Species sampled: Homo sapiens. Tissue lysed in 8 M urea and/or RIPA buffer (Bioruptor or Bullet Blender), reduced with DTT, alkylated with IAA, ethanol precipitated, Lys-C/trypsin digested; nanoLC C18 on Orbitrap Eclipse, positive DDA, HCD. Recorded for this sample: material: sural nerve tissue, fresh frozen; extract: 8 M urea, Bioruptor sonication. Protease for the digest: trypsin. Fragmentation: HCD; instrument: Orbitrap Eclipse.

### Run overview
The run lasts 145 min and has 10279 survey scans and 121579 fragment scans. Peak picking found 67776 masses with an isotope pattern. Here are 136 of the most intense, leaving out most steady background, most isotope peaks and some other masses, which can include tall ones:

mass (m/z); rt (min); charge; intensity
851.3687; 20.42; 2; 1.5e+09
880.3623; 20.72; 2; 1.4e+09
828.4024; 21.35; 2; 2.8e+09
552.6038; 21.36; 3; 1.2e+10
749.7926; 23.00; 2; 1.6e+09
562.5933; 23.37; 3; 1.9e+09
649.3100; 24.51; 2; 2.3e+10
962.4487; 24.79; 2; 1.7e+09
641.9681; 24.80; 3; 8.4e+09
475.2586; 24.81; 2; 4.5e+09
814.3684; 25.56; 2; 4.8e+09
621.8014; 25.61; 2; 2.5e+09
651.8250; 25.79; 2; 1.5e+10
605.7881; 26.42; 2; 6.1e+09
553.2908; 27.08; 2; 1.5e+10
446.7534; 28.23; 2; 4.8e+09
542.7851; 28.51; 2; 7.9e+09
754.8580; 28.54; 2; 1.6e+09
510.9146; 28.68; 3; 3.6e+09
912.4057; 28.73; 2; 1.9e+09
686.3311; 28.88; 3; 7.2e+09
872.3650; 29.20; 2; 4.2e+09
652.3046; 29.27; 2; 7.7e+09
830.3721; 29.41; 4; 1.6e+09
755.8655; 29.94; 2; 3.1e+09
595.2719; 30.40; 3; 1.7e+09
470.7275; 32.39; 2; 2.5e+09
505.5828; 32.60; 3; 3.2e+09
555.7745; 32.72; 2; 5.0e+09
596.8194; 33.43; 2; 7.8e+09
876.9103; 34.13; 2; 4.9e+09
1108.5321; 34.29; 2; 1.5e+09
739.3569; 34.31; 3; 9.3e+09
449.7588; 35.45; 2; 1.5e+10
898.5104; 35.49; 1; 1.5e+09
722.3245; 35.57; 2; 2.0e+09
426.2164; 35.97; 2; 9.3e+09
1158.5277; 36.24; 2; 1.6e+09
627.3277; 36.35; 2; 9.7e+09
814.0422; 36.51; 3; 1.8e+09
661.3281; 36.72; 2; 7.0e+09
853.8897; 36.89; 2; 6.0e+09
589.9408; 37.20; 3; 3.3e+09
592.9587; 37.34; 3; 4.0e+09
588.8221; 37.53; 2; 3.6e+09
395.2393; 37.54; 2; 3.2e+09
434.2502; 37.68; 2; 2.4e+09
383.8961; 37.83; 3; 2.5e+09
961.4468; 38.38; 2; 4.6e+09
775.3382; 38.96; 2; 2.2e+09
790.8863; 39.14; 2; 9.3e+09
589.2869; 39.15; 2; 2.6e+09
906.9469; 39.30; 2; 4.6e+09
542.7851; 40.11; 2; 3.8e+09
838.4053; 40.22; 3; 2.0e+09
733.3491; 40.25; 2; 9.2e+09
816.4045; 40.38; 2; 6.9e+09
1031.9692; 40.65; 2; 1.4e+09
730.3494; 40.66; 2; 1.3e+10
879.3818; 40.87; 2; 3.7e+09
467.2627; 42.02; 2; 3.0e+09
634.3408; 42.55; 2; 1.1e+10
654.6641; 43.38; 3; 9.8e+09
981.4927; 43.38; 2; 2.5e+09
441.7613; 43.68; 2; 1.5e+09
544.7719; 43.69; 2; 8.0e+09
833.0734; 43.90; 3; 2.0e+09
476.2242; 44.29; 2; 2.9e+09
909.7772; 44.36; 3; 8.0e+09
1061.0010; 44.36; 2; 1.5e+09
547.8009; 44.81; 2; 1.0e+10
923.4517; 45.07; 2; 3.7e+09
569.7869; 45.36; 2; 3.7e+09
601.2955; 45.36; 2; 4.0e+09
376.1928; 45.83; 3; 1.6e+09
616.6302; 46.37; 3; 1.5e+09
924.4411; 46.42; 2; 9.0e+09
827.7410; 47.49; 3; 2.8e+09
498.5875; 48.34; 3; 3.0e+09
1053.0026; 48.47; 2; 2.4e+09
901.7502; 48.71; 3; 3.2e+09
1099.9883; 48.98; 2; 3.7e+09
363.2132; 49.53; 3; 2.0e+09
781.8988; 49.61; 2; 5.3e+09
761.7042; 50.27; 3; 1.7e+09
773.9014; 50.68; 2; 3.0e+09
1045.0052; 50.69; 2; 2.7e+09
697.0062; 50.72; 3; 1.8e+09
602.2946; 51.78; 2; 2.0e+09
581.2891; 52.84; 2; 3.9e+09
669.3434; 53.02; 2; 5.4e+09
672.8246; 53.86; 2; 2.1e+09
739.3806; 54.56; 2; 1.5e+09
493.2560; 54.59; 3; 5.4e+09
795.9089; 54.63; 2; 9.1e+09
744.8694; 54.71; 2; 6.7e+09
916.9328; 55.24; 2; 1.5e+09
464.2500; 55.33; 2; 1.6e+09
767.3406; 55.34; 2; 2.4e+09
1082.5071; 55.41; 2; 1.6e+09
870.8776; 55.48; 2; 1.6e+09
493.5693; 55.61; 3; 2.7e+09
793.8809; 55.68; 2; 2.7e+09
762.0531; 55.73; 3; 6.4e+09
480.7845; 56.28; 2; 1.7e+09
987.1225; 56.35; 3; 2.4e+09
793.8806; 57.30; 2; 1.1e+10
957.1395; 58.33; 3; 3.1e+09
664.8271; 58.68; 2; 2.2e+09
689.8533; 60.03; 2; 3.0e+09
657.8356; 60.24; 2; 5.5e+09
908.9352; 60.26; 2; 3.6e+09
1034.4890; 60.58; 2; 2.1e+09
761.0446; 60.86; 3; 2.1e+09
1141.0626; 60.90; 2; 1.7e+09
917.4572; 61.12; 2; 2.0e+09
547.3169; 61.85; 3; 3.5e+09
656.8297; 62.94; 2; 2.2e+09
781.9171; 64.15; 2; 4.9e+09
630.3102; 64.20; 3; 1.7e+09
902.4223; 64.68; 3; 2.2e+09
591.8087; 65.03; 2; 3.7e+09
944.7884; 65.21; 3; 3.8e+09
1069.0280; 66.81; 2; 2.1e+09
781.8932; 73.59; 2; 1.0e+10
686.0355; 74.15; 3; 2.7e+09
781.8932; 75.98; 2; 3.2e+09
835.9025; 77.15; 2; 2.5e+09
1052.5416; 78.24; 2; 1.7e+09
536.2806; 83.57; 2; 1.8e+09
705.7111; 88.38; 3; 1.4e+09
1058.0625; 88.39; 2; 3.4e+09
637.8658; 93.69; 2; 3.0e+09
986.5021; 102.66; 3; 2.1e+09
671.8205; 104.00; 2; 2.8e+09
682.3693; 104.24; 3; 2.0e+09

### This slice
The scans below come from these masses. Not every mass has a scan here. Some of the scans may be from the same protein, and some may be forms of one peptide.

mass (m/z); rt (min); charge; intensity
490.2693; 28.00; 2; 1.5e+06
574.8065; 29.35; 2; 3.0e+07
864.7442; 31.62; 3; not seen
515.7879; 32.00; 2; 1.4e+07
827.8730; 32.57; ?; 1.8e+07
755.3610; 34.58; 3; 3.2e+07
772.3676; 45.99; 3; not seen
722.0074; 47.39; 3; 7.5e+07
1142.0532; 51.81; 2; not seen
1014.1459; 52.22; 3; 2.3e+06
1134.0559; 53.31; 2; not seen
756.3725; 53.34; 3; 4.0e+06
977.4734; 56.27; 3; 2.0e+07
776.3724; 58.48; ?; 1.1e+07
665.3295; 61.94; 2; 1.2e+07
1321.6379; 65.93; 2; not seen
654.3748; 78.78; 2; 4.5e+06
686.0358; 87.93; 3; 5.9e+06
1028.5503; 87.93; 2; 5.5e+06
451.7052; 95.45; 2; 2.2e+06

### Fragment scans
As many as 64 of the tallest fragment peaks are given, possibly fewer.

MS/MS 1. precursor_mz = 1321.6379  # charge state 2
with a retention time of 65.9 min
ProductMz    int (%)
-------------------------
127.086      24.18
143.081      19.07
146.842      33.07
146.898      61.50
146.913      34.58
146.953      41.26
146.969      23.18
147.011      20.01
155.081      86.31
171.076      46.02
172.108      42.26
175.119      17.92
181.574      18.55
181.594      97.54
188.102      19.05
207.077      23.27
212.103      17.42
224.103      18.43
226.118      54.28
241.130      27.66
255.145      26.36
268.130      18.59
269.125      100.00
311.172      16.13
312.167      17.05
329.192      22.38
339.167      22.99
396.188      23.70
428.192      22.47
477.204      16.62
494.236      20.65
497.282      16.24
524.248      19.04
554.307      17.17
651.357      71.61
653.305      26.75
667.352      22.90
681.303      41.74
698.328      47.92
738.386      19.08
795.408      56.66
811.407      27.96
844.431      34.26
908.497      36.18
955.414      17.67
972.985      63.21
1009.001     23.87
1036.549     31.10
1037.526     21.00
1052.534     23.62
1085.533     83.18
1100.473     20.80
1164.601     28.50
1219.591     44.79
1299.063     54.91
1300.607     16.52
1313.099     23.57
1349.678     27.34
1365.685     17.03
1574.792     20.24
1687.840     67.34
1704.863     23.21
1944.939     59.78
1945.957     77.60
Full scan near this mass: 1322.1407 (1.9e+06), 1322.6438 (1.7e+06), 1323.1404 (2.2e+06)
Proposed peptides: {"GFPGNPGAP[Oxidation]GSP[Oxidation]GPAGQQGAIGSPGPAGPR": 0.70}
What each peak is:
m/z 175.119: y1+
m/z 226.118: int(PGA)
m/z 255.145: y2-NH3+
m/z 268.130: int(P[Oxidation]GP)
m/z 269.125: int(PGN)
m/z 312.167: y3-NH3+
m/z 329.192: y3+
m/z 339.167: int(PGAP[Oxidation])
m/z 396.188: int(PGAP[Oxidation]G)
m/z 494.236: int(PGNPGA)
m/z 497.282: y5+
m/z 524.248: int(P[Oxidation]GPAGQ)
m/z 554.307: y6+
m/z 651.357: y7+
m/z 681.303: b8-NH3+
m/z 698.328: b8+
m/z 738.386: y8+
m/z 795.408: y9+
m/z 844.431: y19++
m/z 908.497: y10+
m/z 955.414: b11+
m/z 972.985: y22++
m/z 1036.549: y12+
m/z 1085.533: y25++
m/z 1164.601: y13+
m/z 1219.591: y28++
m/z 1349.678: y15+
m/z 1574.792: y18+
m/z 1687.840: y19+
m/z 1944.939: y22+
m/z 1945.957: y22+ isotope

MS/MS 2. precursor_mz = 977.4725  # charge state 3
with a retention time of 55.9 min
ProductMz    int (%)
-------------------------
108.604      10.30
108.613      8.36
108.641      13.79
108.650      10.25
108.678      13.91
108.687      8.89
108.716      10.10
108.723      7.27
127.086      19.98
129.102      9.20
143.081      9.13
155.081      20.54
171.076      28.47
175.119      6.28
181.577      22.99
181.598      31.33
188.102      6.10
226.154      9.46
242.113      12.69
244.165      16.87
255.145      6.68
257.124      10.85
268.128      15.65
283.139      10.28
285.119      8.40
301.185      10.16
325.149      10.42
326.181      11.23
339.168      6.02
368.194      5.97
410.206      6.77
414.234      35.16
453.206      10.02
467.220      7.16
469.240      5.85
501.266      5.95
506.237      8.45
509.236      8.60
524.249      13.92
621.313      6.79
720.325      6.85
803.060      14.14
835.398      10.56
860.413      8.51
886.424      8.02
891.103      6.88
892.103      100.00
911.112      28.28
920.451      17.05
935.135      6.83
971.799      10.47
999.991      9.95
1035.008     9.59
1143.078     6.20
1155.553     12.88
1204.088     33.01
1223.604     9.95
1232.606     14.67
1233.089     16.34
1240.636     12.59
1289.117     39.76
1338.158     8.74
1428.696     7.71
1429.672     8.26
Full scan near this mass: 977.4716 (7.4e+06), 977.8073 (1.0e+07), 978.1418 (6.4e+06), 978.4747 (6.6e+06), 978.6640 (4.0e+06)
Proposed peptides: {"GAAGPP[Oxidation]GPP[Oxidation]GAAGTP[Oxidation]GLQGMP[Oxidation]GERGGLGSP[Oxidation]GPK": 0.40}
What each peak is:
m/z 129.102: y1-H2O+
m/z 226.154: y2-H2O+
m/z 242.113: int(P[Oxidation]GA)
m/z 244.165: y2+
m/z 257.124: b4+
m/z 268.128: int(GPP[Oxidation])
m/z 301.185: y3+
m/z 325.149: int(GPP[Oxidation]G)
m/z 339.168: int(AGPP[Oxidation])
m/z 410.206: int(PP[Oxidation]GAA)
m/z 414.234: y4+
m/z 467.220: b6+
m/z 469.240: int(P[Oxidation]GLQG)
m/z 501.266: y5+
m/z 506.237: b7-H2O+
m/z 509.236: int(P[Oxidation]GPP[Oxidation]GA)
m/z 524.249: b7+
m/z 911.112: y30+++
m/z 920.451: y19++
m/z 971.799: precursor-NH3+++
m/z 1035.008: y22++
m/z 1155.553: y25++
m/z 1204.088: y26++
m/z 1223.604: y13-NH3+
m/z 1232.606: y27++
m/z 1240.636: y13+
m/z 1289.117: y28++
m/z 1428.696: y15+

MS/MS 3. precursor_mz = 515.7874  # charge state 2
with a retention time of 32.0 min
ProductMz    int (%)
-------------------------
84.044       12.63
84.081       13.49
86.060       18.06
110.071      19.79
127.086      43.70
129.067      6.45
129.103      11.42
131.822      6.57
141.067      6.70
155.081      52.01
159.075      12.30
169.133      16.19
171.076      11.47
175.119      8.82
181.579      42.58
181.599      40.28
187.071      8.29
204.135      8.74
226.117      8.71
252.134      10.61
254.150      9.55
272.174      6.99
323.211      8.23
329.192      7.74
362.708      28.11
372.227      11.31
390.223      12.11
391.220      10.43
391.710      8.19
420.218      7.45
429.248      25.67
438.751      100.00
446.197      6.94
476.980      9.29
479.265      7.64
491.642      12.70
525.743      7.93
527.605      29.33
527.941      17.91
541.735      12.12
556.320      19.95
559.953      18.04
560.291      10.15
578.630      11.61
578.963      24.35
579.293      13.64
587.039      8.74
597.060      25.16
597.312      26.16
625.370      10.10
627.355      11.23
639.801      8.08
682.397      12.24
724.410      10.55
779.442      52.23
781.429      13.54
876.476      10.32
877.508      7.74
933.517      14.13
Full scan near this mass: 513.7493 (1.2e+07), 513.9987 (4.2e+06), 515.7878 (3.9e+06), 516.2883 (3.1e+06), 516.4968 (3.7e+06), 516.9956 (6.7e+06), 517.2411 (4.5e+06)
Proposed peptides: {"PGPPGPVGPAGK": 0.99}
What each peak is:
m/z 84.081: imm(K-NH3)
m/z 127.086: a2+
m/z 129.103: y1-H2O+
m/z 155.081: b2+
m/z 204.135: y2+
m/z 226.117: int(GPA)
m/z 252.134: b3+
m/z 254.150: int(GPV)
m/z 372.227: y4+
m/z 390.223: y9++
m/z 429.248: y5+
m/z 438.751: y10++
m/z 479.265: int(PVGPAG)
m/z 625.370: y7+
m/z 682.397: y8+
m/z 779.442: y9+
m/z 876.476: y10+
m/z 933.517: y11+

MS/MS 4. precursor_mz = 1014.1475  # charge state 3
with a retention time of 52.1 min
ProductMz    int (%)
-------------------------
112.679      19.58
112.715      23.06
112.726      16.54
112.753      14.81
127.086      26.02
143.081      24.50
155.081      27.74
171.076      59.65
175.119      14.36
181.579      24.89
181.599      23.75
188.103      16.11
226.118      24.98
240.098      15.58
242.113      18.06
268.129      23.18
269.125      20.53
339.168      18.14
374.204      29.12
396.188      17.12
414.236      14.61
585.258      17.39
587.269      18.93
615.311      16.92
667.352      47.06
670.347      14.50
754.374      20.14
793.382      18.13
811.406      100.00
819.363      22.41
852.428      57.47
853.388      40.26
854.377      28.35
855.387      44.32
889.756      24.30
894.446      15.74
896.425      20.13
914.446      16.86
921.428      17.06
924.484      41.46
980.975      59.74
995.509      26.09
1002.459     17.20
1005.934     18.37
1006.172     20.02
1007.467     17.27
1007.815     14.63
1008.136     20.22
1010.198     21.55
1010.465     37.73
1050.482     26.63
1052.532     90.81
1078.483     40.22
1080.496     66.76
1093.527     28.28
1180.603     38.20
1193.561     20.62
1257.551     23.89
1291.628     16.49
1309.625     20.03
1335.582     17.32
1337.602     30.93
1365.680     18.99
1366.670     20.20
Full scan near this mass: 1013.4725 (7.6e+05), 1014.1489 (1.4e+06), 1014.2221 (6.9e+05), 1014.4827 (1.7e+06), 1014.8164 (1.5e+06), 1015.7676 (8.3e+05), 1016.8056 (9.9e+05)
Proposed peptides: {"GH[Oxidation]RGFP[Oxidation]GNPGAP[Oxidation]GSP[Oxidation]GPAGQQGAIGSP[Oxidation]GPAGPR": 0.20, "GHRGFP[Oxidation]GNP[Oxidation]GAP[Oxidation]GSP[Oxidation]GPAGQQGAIGSP[Oxidation]GPAGPR": 0.10}
The fragments leave the site open.
What each peak is for the first candidate:
m/z 127.086: int(PG-CO)
m/z 143.081: int(P[Oxidation]G-CO)
m/z 155.081: int(PG)
m/z 171.076: int(P[Oxidation]G)
m/z 175.119: y1+
m/z 226.118: int(PGA)
m/z 242.113: int(GAP[Oxidation])
m/z 268.129: int(P[Oxidation]GP)
m/z 269.125: int(GNP)
m/z 339.168: int(PGAP[Oxidation])
m/z 396.188: int(PGAP[Oxidation]G)
m/z 667.352: y7+
m/z 754.374: y8+
m/z 793.382: y9-H2O+
m/z 811.406: y9+
m/z 852.428: y19++
m/z 855.387: b8+
m/z 924.484: y10+
m/z 980.975: y22++
m/z 995.509: y11+
m/z 1008.136: precursor-H2O+++
m/z 1050.482: b23-NH3++
m/z 1052.532: y12+
m/z 1080.496: b11+
m/z 1093.527: y25++
m/z 1180.603: y13+
m/z 1193.561: b12+
m/z 1291.628: y14-NH3+
m/z 1337.602: b14+
m/z 1365.680: y15+

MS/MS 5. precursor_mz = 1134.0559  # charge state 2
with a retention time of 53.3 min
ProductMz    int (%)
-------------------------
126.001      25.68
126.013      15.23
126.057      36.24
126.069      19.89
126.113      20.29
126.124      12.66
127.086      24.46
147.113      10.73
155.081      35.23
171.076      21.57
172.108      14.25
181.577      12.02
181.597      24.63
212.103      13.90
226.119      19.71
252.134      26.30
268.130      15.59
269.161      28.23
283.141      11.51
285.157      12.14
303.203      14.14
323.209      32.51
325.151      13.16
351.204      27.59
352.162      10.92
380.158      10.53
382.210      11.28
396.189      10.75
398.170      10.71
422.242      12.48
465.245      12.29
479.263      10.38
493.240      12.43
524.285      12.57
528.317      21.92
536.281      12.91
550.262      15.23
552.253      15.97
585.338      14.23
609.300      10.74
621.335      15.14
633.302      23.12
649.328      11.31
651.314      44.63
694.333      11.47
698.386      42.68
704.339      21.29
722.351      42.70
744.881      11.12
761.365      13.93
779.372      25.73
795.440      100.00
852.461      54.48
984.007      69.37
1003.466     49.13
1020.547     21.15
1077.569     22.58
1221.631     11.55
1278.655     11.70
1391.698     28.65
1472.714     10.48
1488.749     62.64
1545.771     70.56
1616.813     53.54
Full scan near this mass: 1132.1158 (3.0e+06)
Proposed peptides: {"GEGGPPGVAGPP[Oxidation]GGSGPAGPP[Oxidation]GPQGVK": 0.90}
What each peak is:
m/z 127.086: int(GP-CO)
m/z 147.113: y1+
m/z 155.081: int(GP)
m/z 171.076: int(P[Oxidation]G)
m/z 212.103: int(GGP)
m/z 226.119: int(PQ)
m/z 252.134: int(GPP)
m/z 268.130: int(GPP[Oxidation])
m/z 283.141: int(GPQ)
m/z 285.157: int(QGV)
m/z 303.203: y3+
m/z 325.151: int(GPP[Oxidation]G)
m/z 351.204: int(PPGV)
m/z 380.158: b5-H2O+
m/z 382.210: int(PQGV)
m/z 396.189: int(P[Oxidation]GPQ)
m/z 398.170: b5+
m/z 422.242: int(PPGVA)
m/z 479.263: int(PPGVAG)
m/z 493.240: int(PP[Oxidation]GPQ)
m/z 528.317: y5+
m/z 550.262: int(PP[Oxidation]GPQG)
m/z 585.338: y6+
m/z 633.302: b8-H2O+
m/z 651.314: b8+
m/z 698.386: y7+
m/z 704.339: b9-H2O+
m/z 722.351: b9+
m/z 744.881: y17++
m/z 761.365: b10-H2O+
m/z 779.372: b10+
m/z 795.440: y8+
m/z 852.461: y9+
m/z 984.007: y23++
m/z 1020.547: y11+
m/z 1077.569: y12+
m/z 1221.631: y14+
m/z 1278.655: y15+
m/z 1391.698: y16+
m/z 1488.749: y17+
m/z 1545.771: y18+
m/z 1616.813: y19+

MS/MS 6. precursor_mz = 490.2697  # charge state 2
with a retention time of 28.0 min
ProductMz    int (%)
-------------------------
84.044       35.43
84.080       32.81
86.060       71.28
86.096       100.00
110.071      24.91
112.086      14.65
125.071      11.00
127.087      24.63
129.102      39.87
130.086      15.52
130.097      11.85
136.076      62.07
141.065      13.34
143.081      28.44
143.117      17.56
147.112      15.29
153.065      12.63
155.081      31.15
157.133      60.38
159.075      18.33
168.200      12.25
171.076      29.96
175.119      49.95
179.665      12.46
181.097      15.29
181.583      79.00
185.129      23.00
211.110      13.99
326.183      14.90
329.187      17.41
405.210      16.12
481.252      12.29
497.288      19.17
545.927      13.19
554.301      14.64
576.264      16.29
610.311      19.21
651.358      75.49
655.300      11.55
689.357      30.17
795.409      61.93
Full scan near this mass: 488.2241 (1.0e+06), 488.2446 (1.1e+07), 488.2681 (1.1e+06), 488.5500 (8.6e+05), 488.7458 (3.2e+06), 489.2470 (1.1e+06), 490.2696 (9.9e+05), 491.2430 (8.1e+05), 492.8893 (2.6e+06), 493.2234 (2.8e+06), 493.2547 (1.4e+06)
Proposed peptides: {"AIGSPGPAGPR": 0.99}
What each peak is:
m/z 86.096: imm(L/I)
m/z 112.086: imm(R-NH3)
m/z 157.133: a2+
m/z 175.119: y1+
m/z 185.129: b2+
m/z 326.183: y7++
m/z 329.187: b4+
m/z 497.288: y5+
m/z 554.301: y6+
m/z 651.358: b8+
m/z 795.409: y9+

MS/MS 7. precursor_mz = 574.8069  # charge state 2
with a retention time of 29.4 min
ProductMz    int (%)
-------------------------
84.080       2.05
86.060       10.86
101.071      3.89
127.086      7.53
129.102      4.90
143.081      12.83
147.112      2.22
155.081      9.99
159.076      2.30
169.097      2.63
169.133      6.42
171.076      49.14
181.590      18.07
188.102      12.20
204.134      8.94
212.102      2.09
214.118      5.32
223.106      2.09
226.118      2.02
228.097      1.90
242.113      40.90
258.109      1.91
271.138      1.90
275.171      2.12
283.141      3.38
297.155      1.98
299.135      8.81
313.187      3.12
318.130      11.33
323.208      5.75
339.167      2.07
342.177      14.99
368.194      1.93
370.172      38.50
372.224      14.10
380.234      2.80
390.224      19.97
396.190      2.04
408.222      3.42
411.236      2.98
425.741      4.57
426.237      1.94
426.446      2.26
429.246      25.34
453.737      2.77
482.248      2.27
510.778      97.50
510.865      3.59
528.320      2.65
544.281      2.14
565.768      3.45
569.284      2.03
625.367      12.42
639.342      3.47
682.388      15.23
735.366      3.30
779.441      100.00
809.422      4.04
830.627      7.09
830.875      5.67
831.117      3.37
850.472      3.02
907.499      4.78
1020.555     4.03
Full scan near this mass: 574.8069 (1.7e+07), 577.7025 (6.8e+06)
Proposed peptides: {"SGPAGPPGPQGVK": 0.50, "SGPGAPPGPQGVK": 0.10}
The peaks leave doubt about the order of one residue pair.
What each peak is for the first candidate:
m/z 84.080: imm(K-NH3)
m/z 101.071: imm(Q)
m/z 129.102: y1-H2O+
m/z 147.112: y1+
m/z 214.118: a3+
m/z 226.118: int(GPA)
m/z 242.113: b3+
m/z 283.141: int(GPQ)
m/z 342.177: a5+
m/z 370.172: b5+
m/z 390.224: y8++
m/z 682.388: y7+
m/z 779.441: y8+
m/z 907.499: y10+

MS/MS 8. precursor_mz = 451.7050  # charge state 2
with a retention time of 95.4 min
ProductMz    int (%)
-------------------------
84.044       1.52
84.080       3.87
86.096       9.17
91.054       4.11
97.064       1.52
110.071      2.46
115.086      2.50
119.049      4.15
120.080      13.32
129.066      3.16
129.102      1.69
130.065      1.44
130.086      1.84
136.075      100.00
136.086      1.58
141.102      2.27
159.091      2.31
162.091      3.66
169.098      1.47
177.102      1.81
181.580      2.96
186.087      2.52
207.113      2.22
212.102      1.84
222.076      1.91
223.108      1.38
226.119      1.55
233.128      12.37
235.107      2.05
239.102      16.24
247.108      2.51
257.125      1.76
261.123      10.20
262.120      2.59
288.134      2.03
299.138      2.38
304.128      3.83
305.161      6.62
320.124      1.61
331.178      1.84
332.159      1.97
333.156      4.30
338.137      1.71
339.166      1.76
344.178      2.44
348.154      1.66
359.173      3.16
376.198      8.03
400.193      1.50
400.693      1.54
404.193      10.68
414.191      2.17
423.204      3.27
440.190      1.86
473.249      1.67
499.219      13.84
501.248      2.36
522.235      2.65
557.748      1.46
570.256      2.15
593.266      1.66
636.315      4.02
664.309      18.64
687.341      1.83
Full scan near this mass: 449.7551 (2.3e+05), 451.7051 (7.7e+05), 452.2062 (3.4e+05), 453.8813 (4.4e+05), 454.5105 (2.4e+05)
Proposed peptides: {"AGGFAPYYG": 0.99}
What each peak is:
m/z 120.080: imm(F)
m/z 129.066: b2+
m/z 136.075: imm(Y)
m/z 141.102: int(AP-CO)
m/z 169.098: int(AP)
m/z 186.087: b3+
m/z 233.128: int(PY-CO)
m/z 239.102: y2+
m/z 261.123: int(PY)
m/z 262.120: int(GGF)
m/z 305.161: a4+
m/z 332.159: int(APY)
m/z 333.156: b4+
m/z 376.198: a5+
m/z 404.193: b5+
m/z 473.249: a6+
m/z 499.219: y4+
m/z 501.248: b6+
m/z 570.256: y5+
m/z 636.315: a7+
m/z 664.309: b7+

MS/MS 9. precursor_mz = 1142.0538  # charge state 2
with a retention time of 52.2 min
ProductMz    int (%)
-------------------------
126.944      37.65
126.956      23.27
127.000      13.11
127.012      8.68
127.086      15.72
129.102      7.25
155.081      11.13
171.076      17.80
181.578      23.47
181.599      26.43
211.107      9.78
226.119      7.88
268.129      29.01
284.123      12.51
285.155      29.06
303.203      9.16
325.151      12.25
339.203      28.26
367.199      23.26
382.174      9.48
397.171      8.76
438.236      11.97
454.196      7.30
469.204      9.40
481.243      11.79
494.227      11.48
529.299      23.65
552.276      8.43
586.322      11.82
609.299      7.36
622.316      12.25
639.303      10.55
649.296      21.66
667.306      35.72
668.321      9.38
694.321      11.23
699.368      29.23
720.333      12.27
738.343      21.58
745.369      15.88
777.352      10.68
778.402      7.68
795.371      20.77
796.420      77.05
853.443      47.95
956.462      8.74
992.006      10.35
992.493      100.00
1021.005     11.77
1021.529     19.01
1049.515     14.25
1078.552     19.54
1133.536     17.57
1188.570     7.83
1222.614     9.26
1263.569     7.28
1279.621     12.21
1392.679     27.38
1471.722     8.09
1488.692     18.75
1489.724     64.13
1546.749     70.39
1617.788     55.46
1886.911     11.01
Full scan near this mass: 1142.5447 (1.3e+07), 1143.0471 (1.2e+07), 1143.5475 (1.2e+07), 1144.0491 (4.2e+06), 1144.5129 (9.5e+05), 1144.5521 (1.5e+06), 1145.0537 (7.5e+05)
Proposed peptides: {"GEGGPP[Oxidation]GVAGPP[Oxidation]GGSGPAGPP[Oxidation]GPQGVK": 0.30}
What each peak is:
m/z 129.102: y1-H2O+
m/z 303.203: y3+
m/z 649.296: b8-H2O+
m/z 667.306: b8+
m/z 720.333: b9-H2O+
m/z 738.343: b9+
m/z 777.352: b10-H2O+
m/z 778.402: y8-NH3+
m/z 795.371: b10+
m/z 992.006: y23++
m/z 1133.536: precursor-NH3++
m/z 1263.569: b16+
m/z 1471.722: y17-NH3+
m/z 1488.692: b19+

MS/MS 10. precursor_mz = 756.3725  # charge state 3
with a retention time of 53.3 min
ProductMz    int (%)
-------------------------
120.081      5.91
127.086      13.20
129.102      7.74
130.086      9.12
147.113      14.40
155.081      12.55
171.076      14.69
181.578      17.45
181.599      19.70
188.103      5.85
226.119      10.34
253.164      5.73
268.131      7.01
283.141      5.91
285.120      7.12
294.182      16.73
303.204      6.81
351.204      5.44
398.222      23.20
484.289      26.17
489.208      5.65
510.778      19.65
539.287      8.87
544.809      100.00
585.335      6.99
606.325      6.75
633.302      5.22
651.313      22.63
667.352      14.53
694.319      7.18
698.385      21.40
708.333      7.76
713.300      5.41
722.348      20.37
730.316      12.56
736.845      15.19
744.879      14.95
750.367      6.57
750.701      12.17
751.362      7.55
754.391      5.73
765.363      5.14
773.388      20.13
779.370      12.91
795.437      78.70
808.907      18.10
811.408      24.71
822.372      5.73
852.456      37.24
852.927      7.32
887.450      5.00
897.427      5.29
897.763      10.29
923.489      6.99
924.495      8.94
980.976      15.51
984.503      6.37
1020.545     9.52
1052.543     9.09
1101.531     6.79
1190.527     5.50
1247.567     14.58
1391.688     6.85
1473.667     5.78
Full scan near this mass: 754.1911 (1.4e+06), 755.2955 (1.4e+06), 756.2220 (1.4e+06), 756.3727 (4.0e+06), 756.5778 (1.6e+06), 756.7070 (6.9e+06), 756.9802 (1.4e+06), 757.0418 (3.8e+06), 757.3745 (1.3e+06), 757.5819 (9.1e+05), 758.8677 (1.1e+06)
Same neutral mass as scan 5, in a different charge state and at about the same time. Shared peaks include that scan's y3+, y6+, y7+, y8+, y9+, y11+, y16+ and y17++.
Proposed peptides: {"GEGGPPGVAGPP[Oxidation]GGSGPAGPP[Oxidation]GPQGVK": 0.70}
What each peak is:
m/z 127.086: int(GP-CO)
m/z 129.102: y1-H2O+
m/z 130.086: y1-NH3+
m/z 147.113: y1+
m/z 155.081: int(GP)
m/z 171.076: int(P[Oxidation]G)
m/z 226.119: int(PQ)
m/z 268.131: int(GPP[Oxidation])
m/z 283.141: int(GPQ)
m/z 303.204: y3+
m/z 351.204: int(PPGV)
m/z 398.222: y8++
m/z 510.778: y11++
m/z 539.287: y12++
m/z 585.335: y6+
m/z 633.302: b8-H2O+
m/z 651.313: b8+
m/z 698.385: y7+
m/z 722.348: b9+
m/z 744.879: y17++
m/z 750.367: precursor-H2O+++
m/z 750.701: precursor-NH3+++
m/z 773.388: y18++
m/z 779.370: b10+
m/z 795.437: y8+
m/z 808.907: y19++
m/z 852.456: y9+
m/z 923.489: y10+
m/z 1020.545: y11+
m/z 1247.567: b16+
m/z 1391.688: y16+

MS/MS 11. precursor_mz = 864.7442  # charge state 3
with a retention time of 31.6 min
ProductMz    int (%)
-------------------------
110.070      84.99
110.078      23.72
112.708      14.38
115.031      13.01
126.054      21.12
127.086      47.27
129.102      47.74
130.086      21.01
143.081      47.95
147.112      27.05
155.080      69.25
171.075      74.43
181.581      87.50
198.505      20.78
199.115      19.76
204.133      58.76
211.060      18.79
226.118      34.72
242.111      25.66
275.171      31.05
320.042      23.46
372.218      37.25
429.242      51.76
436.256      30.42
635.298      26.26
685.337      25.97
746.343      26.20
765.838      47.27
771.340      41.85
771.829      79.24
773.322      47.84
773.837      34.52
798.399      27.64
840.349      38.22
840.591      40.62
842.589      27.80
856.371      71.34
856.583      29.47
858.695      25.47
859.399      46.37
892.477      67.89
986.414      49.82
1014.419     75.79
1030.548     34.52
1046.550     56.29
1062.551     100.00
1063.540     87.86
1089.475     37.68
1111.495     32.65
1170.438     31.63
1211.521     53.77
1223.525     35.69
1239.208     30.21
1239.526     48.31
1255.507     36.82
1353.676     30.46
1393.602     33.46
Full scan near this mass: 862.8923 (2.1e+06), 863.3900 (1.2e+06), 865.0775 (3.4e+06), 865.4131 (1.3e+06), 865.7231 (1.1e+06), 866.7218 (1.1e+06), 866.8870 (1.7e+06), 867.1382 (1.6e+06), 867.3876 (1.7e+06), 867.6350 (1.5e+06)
Proposed peptides: {"GDRGENGSP[Oxidation]GAPGAPGHP[Oxidation]GPP[Oxidation]GPVGPAGK": 0.30}
What each peak is:
m/z 110.070: imm(H)
m/z 129.102: y1-H2O+
m/z 130.086: y1-NH3+
m/z 147.112: y1+
m/z 204.133: y2+
m/z 226.118: int(GAP)
m/z 242.111: int(P[Oxidation]GA)
m/z 275.171: y3+
m/z 372.218: y4+
m/z 429.242: y5+
m/z 765.838: b17++
m/z 773.322: b8+
m/z 892.477: y10+
m/z 1014.419: b11+
m/z 1062.551: y12+
m/z 1111.495: b12+
m/z 1239.526: b14+
m/z 1353.676: y15+
m/z 1393.602: b16+

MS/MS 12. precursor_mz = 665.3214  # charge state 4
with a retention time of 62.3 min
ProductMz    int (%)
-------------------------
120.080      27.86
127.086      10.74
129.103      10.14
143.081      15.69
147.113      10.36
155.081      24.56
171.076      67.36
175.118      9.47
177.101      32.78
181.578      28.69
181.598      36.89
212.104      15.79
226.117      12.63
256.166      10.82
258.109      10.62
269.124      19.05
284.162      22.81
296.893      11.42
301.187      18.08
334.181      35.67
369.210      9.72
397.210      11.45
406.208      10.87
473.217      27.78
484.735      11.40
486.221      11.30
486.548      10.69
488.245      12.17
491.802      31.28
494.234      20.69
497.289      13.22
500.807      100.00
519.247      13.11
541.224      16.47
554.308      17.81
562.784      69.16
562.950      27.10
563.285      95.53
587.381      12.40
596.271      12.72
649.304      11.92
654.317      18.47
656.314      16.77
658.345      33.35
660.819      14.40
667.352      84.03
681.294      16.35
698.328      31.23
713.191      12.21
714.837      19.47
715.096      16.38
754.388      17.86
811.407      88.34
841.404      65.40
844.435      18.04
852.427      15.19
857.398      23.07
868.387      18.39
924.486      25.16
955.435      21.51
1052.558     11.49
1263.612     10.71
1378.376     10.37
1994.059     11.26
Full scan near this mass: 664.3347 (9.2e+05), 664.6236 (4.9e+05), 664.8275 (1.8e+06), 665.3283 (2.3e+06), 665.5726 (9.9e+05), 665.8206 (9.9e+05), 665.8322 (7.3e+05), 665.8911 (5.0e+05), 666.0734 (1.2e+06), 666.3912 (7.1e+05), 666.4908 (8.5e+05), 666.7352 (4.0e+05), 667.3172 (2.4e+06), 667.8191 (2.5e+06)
Proposed peptides: {"GFPGNPGAP[Oxidation]GSP[Oxidation]GPAGQQGAIGSP[Oxidation]GPAGPR": 0.35}
What each peak is:
m/z 120.080: imm(F)
m/z 175.118: y1+
m/z 177.101: a2+
m/z 258.109: int(P[Oxidation]GS)
m/z 269.124: int(PGN)
m/z 334.181: y7++
m/z 406.208: y9++
m/z 473.217: b5+
m/z 494.234: int(PGNPGA)
m/z 497.289: y5+
m/z 554.308: y6+
m/z 660.819: precursor-H2O++++
m/z 667.352: y7+
m/z 681.294: b8-NH3+
m/z 698.328: b8+
m/z 754.388: y8+
m/z 811.407: y9+
m/z 852.427: y19++
m/z 868.387: b10+
m/z 924.486: y10+
m/z 955.435: b11+
m/z 1052.558: y12+

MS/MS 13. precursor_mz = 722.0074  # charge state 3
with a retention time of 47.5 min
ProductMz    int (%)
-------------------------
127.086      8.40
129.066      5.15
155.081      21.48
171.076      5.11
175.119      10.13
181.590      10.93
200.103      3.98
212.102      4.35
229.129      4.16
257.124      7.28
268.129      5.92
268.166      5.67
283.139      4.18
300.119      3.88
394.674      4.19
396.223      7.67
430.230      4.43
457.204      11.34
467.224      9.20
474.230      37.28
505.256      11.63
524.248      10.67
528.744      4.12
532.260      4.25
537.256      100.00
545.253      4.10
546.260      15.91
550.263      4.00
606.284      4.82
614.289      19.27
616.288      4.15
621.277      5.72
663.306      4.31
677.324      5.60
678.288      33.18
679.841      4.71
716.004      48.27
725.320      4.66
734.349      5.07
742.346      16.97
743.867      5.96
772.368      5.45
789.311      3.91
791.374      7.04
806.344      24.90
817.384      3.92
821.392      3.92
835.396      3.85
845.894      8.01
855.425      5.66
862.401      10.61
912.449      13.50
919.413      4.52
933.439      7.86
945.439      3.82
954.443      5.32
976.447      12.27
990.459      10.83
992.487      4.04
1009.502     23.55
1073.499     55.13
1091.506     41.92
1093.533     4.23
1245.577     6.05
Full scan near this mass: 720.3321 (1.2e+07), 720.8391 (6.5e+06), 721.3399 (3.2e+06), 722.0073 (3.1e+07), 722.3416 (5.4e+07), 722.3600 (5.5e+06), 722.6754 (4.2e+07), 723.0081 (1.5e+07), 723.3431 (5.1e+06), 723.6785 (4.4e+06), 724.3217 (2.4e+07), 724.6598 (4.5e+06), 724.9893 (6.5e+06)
Proposed peptides: {"GAAGPP[Oxidation]GPP[Oxidation]GAAGTPGLQGM[Oxidation]P[Oxidation]GER": 0.65}
What each peak is:
m/z 127.086: int(GP-CO)
m/z 129.066: b2+
m/z 155.081: int(GP)
m/z 171.076: int(P[Oxidation]G)
m/z 175.119: y1+
m/z 200.103: b3+
m/z 229.129: a4+
m/z 257.124: b4+
m/z 268.129: int(GPP[Oxidation])
m/z 268.166: int(PGL)
m/z 300.119: int(P[Oxidation]GE)
m/z 394.674: y7-H2O++
m/z 396.223: int(PGLQ)
m/z 457.204: y4-NH3+
m/z 467.224: b6+
m/z 474.230: y4+
m/z 505.256: y10-CH4SO++
m/z 524.248: b7+
m/z 528.744: y10-NH3++
m/z 537.256: y10++
m/z 614.289: y6-CH4SO+
m/z 616.288: y12++
m/z 621.277: y5+
m/z 678.288: y6+
m/z 716.004: precursor-H2O+++
m/z 734.349: b9+
m/z 742.346: y7-CH4SO+
m/z 772.368: y16++
m/z 789.311: y7-NH3+
m/z 791.374: b10+
m/z 806.344: y7+
m/z 855.425: y8-CH4SO+
m/z 862.401: b11+
m/z 912.449: y9-CH4SO+
m/z 919.413: y8+
m/z 933.439: b12+
m/z 945.439: y20-H2O++
m/z 954.443: y20++
m/z 976.447: y9+
m/z 990.459: b13+
m/z 1009.502: y10-CH4SO+
m/z 1073.499: y10+
m/z 1091.506: b14+
m/z 1245.577: b16+

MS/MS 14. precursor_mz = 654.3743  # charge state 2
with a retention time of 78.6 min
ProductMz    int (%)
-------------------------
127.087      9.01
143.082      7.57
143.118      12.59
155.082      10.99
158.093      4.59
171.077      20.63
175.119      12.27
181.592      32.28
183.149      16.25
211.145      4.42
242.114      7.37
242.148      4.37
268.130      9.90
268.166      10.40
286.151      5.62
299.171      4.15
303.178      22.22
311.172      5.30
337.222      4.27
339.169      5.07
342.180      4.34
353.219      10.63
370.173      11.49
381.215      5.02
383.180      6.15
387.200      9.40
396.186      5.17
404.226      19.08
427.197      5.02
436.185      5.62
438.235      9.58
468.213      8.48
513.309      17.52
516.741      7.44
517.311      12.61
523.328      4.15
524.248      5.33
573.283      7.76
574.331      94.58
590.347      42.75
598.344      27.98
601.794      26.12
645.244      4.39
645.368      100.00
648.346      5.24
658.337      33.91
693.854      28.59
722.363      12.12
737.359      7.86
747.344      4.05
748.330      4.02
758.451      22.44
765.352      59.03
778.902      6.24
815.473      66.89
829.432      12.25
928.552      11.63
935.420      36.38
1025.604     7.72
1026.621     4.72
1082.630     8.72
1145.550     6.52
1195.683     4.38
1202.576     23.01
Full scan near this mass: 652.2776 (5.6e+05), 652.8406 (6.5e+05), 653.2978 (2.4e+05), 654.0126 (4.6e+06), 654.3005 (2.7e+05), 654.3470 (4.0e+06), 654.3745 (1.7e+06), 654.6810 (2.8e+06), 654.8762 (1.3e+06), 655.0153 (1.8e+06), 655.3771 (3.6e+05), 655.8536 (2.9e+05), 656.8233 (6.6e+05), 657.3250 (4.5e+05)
Proposed peptides: {"GAPGPLGIAGITGAR": 0.99}
What each peak is:
m/z 127.087: int(PG-CO)
m/z 155.082: int(PG)
m/z 158.093: y1-NH3+
m/z 175.119: y1+
m/z 183.149: int(PL-CO)
m/z 211.145: int(PL)
m/z 242.148: int(GIA)
m/z 268.166: int(GPL)
m/z 286.151: y3-NH3+
m/z 299.171: int(GIAG)
m/z 303.178: y3+
m/z 387.200: y4-NH3+
m/z 404.226: y4+
m/z 513.309: y11++
m/z 517.311: y5+
m/z 574.331: y6+
m/z 590.347: y13++
m/z 645.368: y7+
m/z 758.451: y8+
m/z 815.473: y9+
m/z 928.552: y10+
m/z 1025.604: y11+
m/z 1082.630: y12+

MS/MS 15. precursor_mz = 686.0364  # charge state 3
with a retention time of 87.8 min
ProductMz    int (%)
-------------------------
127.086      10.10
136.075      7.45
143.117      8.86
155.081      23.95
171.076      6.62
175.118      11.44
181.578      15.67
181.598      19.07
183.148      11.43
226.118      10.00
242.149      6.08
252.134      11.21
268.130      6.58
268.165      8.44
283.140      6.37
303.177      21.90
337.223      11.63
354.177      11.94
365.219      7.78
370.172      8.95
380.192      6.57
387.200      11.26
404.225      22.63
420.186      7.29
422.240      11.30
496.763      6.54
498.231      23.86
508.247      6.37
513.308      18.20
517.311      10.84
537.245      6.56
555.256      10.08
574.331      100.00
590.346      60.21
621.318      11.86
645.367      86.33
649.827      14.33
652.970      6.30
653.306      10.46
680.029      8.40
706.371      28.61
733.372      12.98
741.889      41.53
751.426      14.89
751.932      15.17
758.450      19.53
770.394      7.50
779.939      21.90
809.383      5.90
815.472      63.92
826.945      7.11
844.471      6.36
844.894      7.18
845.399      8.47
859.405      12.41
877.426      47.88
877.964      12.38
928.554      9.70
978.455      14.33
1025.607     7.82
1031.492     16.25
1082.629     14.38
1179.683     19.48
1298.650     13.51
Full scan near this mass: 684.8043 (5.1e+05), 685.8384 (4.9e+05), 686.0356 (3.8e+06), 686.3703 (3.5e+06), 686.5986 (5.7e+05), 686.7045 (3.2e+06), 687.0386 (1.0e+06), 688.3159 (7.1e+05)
Relative to scan 14, the neutral mass is about 748.35 Da heavier. Shared peaks include that scan's y7+, y8+, y9+, y10+, y11+, y11++, y12+ and y13++.
Proposed peptides: {"GSPGAQGPPGAPGPLGIAGITGAR": 0.99}
What each peak is:
m/z 127.086: int(PG-CO)
m/z 155.081: int(PG)
m/z 175.118: y1+
m/z 226.118: int(PGA)
m/z 242.149: int(GIA)
m/z 252.134: int(GPP)
m/z 268.165: int(GPL)
m/z 283.140: int(QGP)
m/z 303.177: y3+
m/z 354.177: int(PGAQ)
m/z 365.219: int(PGPL)
m/z 370.172: b5+
m/z 380.192: int(QGPP)
m/z 387.200: y4-NH3+
m/z 404.225: y4+
m/z 422.240: int(PGPLG)
m/z 498.231: b6+
m/z 508.247: int(PGAQGP)
m/z 513.308: y11++
m/z 517.311: y5+
m/z 537.245: b7-H2O+
m/z 555.256: b7+
m/z 574.331: y6+
m/z 590.346: y13++
m/z 645.367: y7+
m/z 680.029: precursor-H2O+++
m/z 751.426: y17++
m/z 751.932: y17++ isotope
m/z 758.450: y8+
m/z 779.939: y18++
m/z 815.472: y9+
m/z 859.405: b11-H2O+
m/z 928.554: y10+
m/z 1025.607: y11+
m/z 1031.492: b13+
m/z 1082.629: y12+
m/z 1179.683: y13+
m/z 1298.650: b16+

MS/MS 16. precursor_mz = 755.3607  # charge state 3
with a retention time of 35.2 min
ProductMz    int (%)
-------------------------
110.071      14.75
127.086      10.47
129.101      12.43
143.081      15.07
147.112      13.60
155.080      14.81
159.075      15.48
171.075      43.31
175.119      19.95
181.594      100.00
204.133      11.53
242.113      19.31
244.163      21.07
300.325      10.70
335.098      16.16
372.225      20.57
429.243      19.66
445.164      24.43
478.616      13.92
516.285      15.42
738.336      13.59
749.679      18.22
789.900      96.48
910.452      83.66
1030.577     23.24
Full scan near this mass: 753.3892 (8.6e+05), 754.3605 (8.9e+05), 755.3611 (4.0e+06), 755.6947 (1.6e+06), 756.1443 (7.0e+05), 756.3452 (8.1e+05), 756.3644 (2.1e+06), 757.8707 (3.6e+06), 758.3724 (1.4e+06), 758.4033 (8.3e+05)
Proposed peptides: no reliable match

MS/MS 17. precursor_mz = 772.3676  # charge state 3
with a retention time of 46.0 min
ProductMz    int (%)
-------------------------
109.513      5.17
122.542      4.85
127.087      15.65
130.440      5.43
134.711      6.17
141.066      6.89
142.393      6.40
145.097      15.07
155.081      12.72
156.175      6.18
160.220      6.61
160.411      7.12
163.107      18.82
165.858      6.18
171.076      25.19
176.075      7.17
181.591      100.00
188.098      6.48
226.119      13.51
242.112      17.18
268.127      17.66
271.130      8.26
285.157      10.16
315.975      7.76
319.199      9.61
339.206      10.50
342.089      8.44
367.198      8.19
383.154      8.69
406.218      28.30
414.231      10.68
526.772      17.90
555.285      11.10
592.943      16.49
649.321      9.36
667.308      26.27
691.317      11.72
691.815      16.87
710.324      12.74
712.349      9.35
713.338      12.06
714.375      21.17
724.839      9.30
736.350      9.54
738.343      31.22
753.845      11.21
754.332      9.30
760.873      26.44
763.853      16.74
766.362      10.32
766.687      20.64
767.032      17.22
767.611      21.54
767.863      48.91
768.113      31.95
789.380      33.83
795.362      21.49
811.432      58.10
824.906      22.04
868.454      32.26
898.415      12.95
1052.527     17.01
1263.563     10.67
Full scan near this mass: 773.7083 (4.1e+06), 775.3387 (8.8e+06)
Proposed peptides: unassigned

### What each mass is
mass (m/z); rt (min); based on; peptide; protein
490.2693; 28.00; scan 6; AIGSPGPAGPR; COL3A1
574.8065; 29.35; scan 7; SGPAGPPGPQGVK (only a guess); COL3A1, if the peptide is right
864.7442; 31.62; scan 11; GDRGENGSP[Oxidation]GAPGAPGHP[Oxidation]GPP[Oxidation]GPVGPAGK (only a guess); COL3A1, if the peptide is right
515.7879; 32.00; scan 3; PGPPGPVGPAGK; COL3A1
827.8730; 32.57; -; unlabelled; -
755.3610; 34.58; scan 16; unlabelled; -
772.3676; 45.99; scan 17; unlabelled; -
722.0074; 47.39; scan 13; GAAGPP[Oxidation]GPP[Oxidation]GAAGTPGLQGM[Oxidation]P[Oxidation]GER (uncertain); COL3A1, if the peptide is right
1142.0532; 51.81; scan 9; GEGGPP[Oxidation]GVAGPP[Oxidation]GGSGPAGPP[Oxidation]GPQGVK (only a guess); COL3A1, if the peptide is right
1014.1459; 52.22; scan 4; GH[Oxidation]RGFP[Oxidation]GNPGAP[Oxidation]GSP[Oxidation]GPAGQQGAIGSP[Oxidation]GPAGPR (only a guess); COL3A1, if the peptide is right
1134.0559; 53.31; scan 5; GEGGPPGVAGPP[Oxidation]GGSGPAGPP[Oxidation]GPQGVK; COL3A1
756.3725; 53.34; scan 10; GEGGPPGVAGPP[Oxidation]GGSGPAGPP[Oxidation]GPQGVK (uncertain); COL3A1, if the peptide is right
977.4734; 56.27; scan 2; GAAGPP[Oxidation]GPP[Oxidation]GAAGTP[Oxidation]GLQGMP[Oxidation]GERGGLGSP[Oxidation]GPK (only a guess); COL3A1, if the peptide is right
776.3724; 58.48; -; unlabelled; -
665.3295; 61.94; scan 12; GFPGNPGAP[Oxidation]GSP[Oxidation]GPAGQQGAIGSP[Oxidation]GPAGPR (only a guess); COL3A1, if the peptide is right
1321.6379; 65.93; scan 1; GFPGNPGAP[Oxidation]GSP[Oxidation]GPAGQQGAIGSPGPAGPR (uncertain); COL3A1, if the peptide is right
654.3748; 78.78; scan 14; GAPGPLGIAGITGAR; COL3A1
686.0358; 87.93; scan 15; GSPGAQGPPGAPGPLGIAGITGAR; COL3A1
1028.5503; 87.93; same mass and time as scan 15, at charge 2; GSPGAQGPPGAPGPLGIAGITGAR; COL3A1
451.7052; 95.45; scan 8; AGGFAPYYG; COL3A1

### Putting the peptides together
- Scans 3, 5, 6, 8, 14 and 15: 6 peptides of Collagen alpha-1(III) chain (COL3A1, P02461). These scans cover residues 834-860, 933-956, 1049-1060, 1129-1139 and 1213-1221 of its 1466 residues. Scans 1, 2, 4, 7, 9, 10, 11, 12 and 13 may belong here too.